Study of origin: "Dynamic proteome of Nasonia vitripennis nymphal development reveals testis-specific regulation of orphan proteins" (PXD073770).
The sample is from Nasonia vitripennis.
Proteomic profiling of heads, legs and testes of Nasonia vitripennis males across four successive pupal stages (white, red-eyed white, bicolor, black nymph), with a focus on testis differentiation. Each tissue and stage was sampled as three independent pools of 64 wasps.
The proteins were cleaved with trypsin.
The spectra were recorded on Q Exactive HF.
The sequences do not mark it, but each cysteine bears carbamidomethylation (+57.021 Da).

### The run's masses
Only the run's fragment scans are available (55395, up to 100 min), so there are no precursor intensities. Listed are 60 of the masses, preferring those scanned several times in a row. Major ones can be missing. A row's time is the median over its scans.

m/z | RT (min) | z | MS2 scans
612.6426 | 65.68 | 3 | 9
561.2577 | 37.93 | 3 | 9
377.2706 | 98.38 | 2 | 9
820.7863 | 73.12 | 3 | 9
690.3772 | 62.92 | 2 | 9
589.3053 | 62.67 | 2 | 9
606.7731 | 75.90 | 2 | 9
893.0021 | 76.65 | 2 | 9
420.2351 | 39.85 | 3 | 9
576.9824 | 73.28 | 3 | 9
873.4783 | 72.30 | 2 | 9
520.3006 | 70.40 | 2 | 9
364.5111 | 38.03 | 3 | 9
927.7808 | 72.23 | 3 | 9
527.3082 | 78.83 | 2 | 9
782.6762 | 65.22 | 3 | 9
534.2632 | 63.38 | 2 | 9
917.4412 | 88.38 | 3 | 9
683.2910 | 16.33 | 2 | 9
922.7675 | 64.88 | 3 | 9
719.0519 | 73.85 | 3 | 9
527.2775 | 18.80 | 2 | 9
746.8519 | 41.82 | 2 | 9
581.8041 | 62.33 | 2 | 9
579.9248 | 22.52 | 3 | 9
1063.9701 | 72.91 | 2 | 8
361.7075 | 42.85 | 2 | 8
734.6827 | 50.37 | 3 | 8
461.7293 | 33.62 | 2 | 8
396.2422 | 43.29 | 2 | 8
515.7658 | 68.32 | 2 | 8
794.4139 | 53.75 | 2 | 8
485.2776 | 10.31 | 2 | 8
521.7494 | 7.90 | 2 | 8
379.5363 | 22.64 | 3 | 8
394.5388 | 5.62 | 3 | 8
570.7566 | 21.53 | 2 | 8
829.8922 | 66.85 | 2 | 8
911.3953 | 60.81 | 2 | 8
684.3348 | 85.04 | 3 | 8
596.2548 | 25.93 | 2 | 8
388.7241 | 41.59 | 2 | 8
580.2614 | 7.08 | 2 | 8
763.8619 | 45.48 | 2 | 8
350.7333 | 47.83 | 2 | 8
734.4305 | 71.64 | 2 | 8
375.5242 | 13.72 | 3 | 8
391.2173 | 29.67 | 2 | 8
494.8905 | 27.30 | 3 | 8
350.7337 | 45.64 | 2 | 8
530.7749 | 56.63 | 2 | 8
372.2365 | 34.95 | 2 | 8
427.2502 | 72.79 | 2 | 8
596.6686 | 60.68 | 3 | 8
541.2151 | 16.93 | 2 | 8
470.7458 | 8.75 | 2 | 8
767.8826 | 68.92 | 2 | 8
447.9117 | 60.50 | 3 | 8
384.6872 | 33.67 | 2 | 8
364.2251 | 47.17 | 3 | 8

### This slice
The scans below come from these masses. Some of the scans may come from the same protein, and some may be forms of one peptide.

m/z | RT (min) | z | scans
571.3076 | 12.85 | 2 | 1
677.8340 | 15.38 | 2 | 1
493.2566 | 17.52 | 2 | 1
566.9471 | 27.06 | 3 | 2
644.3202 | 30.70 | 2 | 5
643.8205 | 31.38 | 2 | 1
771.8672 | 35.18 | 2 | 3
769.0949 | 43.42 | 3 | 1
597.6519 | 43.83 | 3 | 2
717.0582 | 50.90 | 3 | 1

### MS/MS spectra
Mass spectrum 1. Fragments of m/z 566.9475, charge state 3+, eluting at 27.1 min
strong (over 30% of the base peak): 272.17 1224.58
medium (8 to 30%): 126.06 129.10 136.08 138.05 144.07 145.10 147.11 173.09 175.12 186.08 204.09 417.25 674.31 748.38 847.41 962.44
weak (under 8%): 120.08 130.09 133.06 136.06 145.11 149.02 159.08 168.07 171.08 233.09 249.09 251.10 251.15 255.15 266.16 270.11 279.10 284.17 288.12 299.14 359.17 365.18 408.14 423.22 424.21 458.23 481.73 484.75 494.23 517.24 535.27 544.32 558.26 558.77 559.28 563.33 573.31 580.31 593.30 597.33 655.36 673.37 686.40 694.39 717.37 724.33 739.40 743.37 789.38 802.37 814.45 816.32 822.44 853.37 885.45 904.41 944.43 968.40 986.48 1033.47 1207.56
Assignment: RSDVTDQPPIDPR plus O-linked sugar of composition HexNAc1 (+203.079 Da), site not determined (0.90)
Protein: Uncharacterized protein (A0A7M7GF75)
Annotated peaks:
272.17  y2
1224.58  b11
204.09  oxonium HexNAc
748.38  Y0^2+
674.31  b6
186.08  oxonium HexNAc-H2O
138.05  oxonium HexNAc fragment
144.07  oxonium HexNAc fragment
175.12  y1
802.37  b7
580.31  y5-NH3
168.07  oxonium HexNAc-2H2O
423.22  int(PPID)
694.39  y6
359.17  b3
255.15  y2-NH3
597.33  y5
458.23  b4
559.28  b5
1207.56  b11-NH3
822.44  y7

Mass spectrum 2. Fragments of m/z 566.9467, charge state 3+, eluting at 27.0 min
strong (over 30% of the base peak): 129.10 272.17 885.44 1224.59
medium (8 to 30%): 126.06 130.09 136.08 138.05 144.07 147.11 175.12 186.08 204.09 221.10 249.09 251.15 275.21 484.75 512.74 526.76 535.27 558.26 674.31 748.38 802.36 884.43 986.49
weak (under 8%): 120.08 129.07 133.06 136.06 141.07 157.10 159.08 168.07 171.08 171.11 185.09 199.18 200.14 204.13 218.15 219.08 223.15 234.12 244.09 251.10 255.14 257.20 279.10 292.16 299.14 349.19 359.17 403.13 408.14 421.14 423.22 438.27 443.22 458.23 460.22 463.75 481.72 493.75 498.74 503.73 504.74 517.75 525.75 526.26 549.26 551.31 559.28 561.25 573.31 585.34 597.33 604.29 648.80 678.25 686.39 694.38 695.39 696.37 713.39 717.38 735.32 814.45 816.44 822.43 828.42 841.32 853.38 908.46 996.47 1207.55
Assignment: RSDVTDQPPIDPR with O-linked sugar of composition HexNAc1 (+203.079 Da); the site is not settled (0.90)
Protein: Uncharacterized protein (A0A7M7GF75)
Annotated peaks:
272.17  y2
1224.59  b11
204.09  oxonium HexNAc
674.31  b6
748.38  Y0^2+
186.08  oxonium HexNAc-H2O
144.07  oxonium HexNAc fragment
138.05  oxonium HexNAc fragment
175.12  y1
802.36  b7
996.47  b9
168.07  oxonium HexNAc-2H2O
359.17  b3
423.22  int(PPID)
498.74  b9^2+
694.38  y6
597.33  y5
244.09  int(DQ)
559.28  b5
604.29  b11-NH3^2+
822.43  y7
1207.55  b11-NH3
458.23  b4
255.14  y2-NH3

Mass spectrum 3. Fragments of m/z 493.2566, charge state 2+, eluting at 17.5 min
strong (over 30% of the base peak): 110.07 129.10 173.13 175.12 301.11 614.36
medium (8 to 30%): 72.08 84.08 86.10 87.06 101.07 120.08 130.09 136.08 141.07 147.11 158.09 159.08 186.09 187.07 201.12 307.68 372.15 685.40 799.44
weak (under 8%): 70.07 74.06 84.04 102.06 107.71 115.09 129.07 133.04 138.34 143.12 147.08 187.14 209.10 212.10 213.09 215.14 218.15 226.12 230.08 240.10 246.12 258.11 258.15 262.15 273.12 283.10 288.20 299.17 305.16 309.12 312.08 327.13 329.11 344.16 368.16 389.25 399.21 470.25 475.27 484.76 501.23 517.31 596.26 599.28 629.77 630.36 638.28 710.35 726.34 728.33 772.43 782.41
Assignment: ADNAPQTLR (0.99)
Protein: Uncharacterized protein (A0A7M7GF75)
Annotated peaks:
614.36  y5
301.11  b3
175.12  y1
87.06  immonium N
86.10  immonium L/I
307.68  y5^2+
187.07  b2
685.40  y6
158.09  y1-NH3
101.07  immonium Q
372.15  b4
159.08  a2
799.44  y7
186.09  int(NA)
84.04  immonium Q-NH3
344.16  a4
74.06  immonium T
70.07  immonium P
299.17  y5-NH3^2+
389.25  y3
517.31  y4
226.12  int(PQ)
283.10  b3-H2O
230.08  int(DN)
782.41  y7-NH3
288.20  y2
273.12  a3

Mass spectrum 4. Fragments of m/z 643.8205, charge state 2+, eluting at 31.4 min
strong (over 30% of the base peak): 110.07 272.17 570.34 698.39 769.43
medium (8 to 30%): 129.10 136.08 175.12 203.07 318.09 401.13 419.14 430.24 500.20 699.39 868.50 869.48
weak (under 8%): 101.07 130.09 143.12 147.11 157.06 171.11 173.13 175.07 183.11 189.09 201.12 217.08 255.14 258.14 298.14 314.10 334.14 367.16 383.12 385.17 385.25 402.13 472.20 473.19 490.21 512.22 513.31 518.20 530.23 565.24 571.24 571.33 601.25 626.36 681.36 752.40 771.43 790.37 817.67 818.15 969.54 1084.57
Assignment: SDDTVAQGQIPR (0.99)
Protein: Uncharacterized protein (A0A7M7GF75)
Annotated peaks:
769.43  y7
272.17  y2
570.34  y5
698.39  y6
401.13  b4-H2O
868.50  y8
419.14  b4
318.09  b3
175.12  y1
203.07  b2
500.20  b5-H2O
217.08  int(DT)
385.25  y3
681.36  y6-NH3
513.31  y4
101.07  immonium Q
571.24  b6-H2O
518.20  b5
255.14  y2-NH3
175.07  a2
752.40  y7-NH3
189.09  int(DT-CO)
173.13  int(TV-CO)
969.54  y9
1084.57  y10
143.12  int(VA-CO)
183.11  int(TV-H2O)
201.12  int(TV)
171.11  int(VA)

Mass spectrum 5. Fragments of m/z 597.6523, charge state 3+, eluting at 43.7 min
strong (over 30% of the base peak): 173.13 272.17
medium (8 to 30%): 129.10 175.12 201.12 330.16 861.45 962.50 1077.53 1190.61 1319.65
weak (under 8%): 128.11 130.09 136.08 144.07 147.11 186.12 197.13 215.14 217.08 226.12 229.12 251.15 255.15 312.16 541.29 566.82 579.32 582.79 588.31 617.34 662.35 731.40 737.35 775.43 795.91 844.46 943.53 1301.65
Assignment: TVEIDTPGQRPPIDPR (0.90)
Protein: Uncharacterized protein (A0A7M7GF75)
Annotated peaks:
272.17  y2
173.13  a2
201.12  b2
175.12  y1
330.16  b3
795.91  y14^2+
579.32  y5-H2O
255.15  y2-NH3
229.12  int(VE)
731.40  y13^2+
566.82  y10^2+
617.34  y11^2+
217.08  int(DT)
312.16  b3-H2O

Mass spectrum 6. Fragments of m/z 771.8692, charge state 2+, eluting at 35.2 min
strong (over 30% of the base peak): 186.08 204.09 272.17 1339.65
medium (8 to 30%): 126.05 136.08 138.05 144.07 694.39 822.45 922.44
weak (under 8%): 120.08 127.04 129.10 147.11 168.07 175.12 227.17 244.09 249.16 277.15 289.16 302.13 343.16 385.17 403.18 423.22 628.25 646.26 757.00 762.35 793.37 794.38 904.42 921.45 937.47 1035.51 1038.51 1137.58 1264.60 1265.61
Assignment: SDVTDQPPIDPR, carrying O-linked sugar of composition HexNAc1 (+203.079 Da) at an undetermined site (0.90)
Protein: Uncharacterized protein (A0A7M7GF75)
Annotated peaks:
272.17  y2
1339.65  Y0
204.09  oxonium HexNAc
186.08  oxonium HexNAc-H2O
144.07  oxonium HexNAc fragment
138.05  oxonium HexNAc fragment
694.39  y6
822.45  y7
175.12  y1
168.07  oxonium HexNAc-2H2O
423.22  int(PPID)
646.26  b6
1137.58  y10
302.13  b3
403.18  b4
1038.51  y9
628.25  b6-H2O
244.09  int(DQ)
937.47  y8
385.17  b4-H2O

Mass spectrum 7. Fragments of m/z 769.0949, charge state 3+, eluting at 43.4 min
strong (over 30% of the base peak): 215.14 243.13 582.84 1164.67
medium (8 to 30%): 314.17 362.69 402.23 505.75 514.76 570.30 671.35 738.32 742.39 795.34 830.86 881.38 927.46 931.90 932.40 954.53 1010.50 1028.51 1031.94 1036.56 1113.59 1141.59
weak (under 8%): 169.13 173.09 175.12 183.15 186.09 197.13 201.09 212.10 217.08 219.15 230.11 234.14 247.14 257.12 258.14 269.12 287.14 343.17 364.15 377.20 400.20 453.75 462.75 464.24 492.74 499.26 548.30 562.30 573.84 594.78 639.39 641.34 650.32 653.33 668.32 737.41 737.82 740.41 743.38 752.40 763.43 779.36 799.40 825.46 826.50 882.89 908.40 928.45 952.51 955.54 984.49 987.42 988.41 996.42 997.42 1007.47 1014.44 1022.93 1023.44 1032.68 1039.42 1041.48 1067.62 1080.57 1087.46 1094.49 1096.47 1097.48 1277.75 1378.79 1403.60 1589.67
Assignment: RADGVATAGQTLPIEGRPLPASK (0.99)
Protein: Uncharacterized protein (A0A7M7GF75)
Annotated peaks:
1164.67  y11
243.13  int(IE)
215.14  int(TL)
582.84  y11^2+
505.75  b11-H2O^2+
1141.59  b12
1028.51  b11
514.76  b11^2+
1010.50  b11-H2O
742.39  b8
927.46  b10
671.35  b7
1113.59  a12
402.23  y4
954.53  y9
1036.56  b21^2+
362.69  b8-H2O^2+
570.30  b6
1277.75  y12
799.40  b9
952.51  b19^2+
173.09  int(AT)
1067.62  y10
400.20  b9^2+
269.12  int(GQT-H2O)
234.14  y2
343.17  b3
499.26  b5
212.10  int(QT-H2O)
257.12  int(AGQ)
1378.79  y13
639.39  y12^2+
230.11  int(QT)
562.30  b12-H2O^2+
197.13  int(TL-H2O)
464.24  b10^2+
653.33  b7-H2O
287.14  int(GQT)
573.84  y11-H2O^2+
186.09  int(GQ)

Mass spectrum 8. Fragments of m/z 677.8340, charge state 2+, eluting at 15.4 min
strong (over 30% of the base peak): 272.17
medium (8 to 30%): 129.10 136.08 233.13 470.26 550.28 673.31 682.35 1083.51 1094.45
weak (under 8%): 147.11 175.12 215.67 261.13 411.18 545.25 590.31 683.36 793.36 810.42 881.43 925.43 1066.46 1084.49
Assignment: SDVKDQPPTDPR (0.90)
Protein: Uncharacterized protein (A0A7M7GF75)
Annotated peaks:
272.17  y2
1083.51  b10
682.35  y6
673.31  b6
411.18  int(PPTD)
175.12  y1
925.43  y8
1066.46  b10-NH3
810.42  y7
545.25  b5

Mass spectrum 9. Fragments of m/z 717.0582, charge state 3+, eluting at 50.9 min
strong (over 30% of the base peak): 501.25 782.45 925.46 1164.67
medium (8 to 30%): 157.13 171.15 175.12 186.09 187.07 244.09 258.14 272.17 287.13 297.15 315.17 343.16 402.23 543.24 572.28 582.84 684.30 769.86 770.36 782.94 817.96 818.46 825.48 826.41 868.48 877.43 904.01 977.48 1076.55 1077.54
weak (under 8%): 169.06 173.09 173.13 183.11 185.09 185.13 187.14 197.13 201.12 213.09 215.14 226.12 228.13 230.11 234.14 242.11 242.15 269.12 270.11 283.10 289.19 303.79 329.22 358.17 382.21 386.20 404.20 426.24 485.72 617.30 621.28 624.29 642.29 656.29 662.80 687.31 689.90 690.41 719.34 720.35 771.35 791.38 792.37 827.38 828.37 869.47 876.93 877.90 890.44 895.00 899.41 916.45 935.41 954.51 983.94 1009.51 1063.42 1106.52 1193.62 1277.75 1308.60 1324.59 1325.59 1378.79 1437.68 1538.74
Relative to scan 7, this peptide measures about 156.11 Da lighter. Recurring here: scan 7's y2, y4, y9, y11, y11^2+, y12 and y13. Moved by the same mass: scan 7's b5 to 343.16 (b4 here), b10 to 771.35 (b9 here).
Assignment: ADGVATAGQTLPIEGRPLPASK (0.99)
Protein: Uncharacterized protein (A0A7M7GF75)
Annotated peaks:
1164.67  y11
782.45  y15^2+
904.01  y18^2+
244.09  b3
582.84  y11^2+
315.17  a4
868.48  y17^2+
818.46  y16^2+ M+1
343.16  b4
817.96  y16^2+
402.23  y4
825.48  y8
287.13  int(GQT)
187.07  b2
689.90  y13^2+
234.14  y2
1277.75  y12
895.00  y18-H2O^2+
954.51  y9
228.13  int(GVA)
169.06  b2-H2O
771.35  b9
1378.79  y13
269.12  int(GQT-H2O)
230.11  int(TAG)
358.17  int(TAGQ)

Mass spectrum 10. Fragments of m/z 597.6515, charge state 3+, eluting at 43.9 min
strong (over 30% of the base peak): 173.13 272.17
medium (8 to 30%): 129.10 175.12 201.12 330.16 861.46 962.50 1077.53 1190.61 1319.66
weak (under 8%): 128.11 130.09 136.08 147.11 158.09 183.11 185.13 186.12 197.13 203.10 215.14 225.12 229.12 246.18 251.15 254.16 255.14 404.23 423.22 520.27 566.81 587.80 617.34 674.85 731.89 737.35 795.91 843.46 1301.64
Same precursor as scan 5 and at about the same time. Recurring here: scan 5's b2, b3, y1, y2, y10^2+, y11^2+ and y14^2+.
Assignment: TVEIDTPGQRPPIDPR (0.90)
Protein: Uncharacterized protein (A0A7M7GF75)
Annotated peaks:
272.17  y2
173.13  a2
201.12  b2
175.12  y1
330.16  b3
795.91  y14^2+
255.14  y2-NH3
520.27  int(PPIDP)
674.85  y12^2+
229.12  int(VE)
254.16  y2-H2O
617.34  y11^2+
183.11  b2-H2O
158.09  y1-NH3
566.81  y10^2+
423.22  int(PPID)

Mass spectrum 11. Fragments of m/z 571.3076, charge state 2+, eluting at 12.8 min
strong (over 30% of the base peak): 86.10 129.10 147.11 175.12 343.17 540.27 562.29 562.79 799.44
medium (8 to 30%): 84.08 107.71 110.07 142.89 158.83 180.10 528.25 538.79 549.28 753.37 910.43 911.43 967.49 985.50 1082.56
Compared with scan 3, the neutral mass is about 156.10 Da heavier. The peaks in common include that scan's y1 and y7. Moved by the same mass: that scan's b2 to 343.17 (b3 here), b4 to 528.25 (b5 here).
Assignment: RADNAPQTLR (0.99)
Protein: Uncharacterized protein (A0A7M7GF75)
Annotated peaks:
562.79  prec-NH3^2+
175.12  y1
343.17  b3
799.44  y7
86.10  immonium L/I
528.25  b5
985.50  y9
753.37  b7
967.49  b9

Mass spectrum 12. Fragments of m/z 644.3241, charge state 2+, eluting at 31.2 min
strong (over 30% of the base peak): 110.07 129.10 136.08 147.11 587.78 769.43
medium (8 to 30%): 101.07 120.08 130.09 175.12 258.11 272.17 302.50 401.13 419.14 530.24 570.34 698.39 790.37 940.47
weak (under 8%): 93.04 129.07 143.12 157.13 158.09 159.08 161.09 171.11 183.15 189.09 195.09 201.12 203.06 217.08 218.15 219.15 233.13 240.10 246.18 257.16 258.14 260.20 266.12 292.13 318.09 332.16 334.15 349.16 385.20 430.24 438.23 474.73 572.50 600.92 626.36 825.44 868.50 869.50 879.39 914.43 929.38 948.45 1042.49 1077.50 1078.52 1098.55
Assignment: SDDTVAQGQIPR picked at isotope +1 (0.99)
Protein: Uncharacterized protein (A0A7M7GF75)
Annotated peaks:
769.43  y7
175.12  y1
272.17  y2
570.34  y5
698.39  y6
419.14  b4
401.13  b4-H2O
101.07  immonium Q
869.50  y8 M+1
868.50  y8
318.09  b3
203.06  b2
158.09  y1-NH3

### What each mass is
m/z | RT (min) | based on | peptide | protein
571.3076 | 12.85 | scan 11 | RADNAPQTLR | Uncharacterized protein (A0A7M7GF75)
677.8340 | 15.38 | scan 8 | SDVKDQPPTDPR | Uncharacterized protein (A0A7M7GF75)
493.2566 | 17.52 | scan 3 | ADNAPQTLR | Uncharacterized protein (A0A7M7GF75)
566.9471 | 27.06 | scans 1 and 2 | RSDVTDQPPIDPR with O-linked sugar of composition HexNAc1 (+203.079 Da) (unlocalised) | Uncharacterized protein (A0A7M7GF75)
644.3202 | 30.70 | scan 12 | SDDTVAQGQIPR picked at isotope +1 | Uncharacterized protein (A0A7M7GF75)
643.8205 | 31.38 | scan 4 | SDDTVAQGQIPR | Uncharacterized protein (A0A7M7GF75)
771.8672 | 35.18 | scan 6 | SDVTDQPPIDPR with O-linked sugar of composition HexNAc1 (+203.079 Da); the site is not settled | Uncharacterized protein (A0A7M7GF75)
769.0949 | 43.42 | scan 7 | RADGVATAGQTLPIEGRPLPASK | Uncharacterized protein (A0A7M7GF75)
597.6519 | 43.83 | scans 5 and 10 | TVEIDTPGQRPPIDPR | Uncharacterized protein (A0A7M7GF75)
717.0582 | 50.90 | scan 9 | ADGVATAGQTLPIEGRPLPASK | Uncharacterized protein (A0A7M7GF75)

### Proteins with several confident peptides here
- Scans 1, 2, 3, 4, 5, 6, 7, 8, 9, 10, 11 and 12: 9 peptides of Uncharacterized protein (A0A7M7GF75). These scans cover residues 128-137, 196-208, 226-237, 266-277, 293-308 and 315-337 of its 389 residues.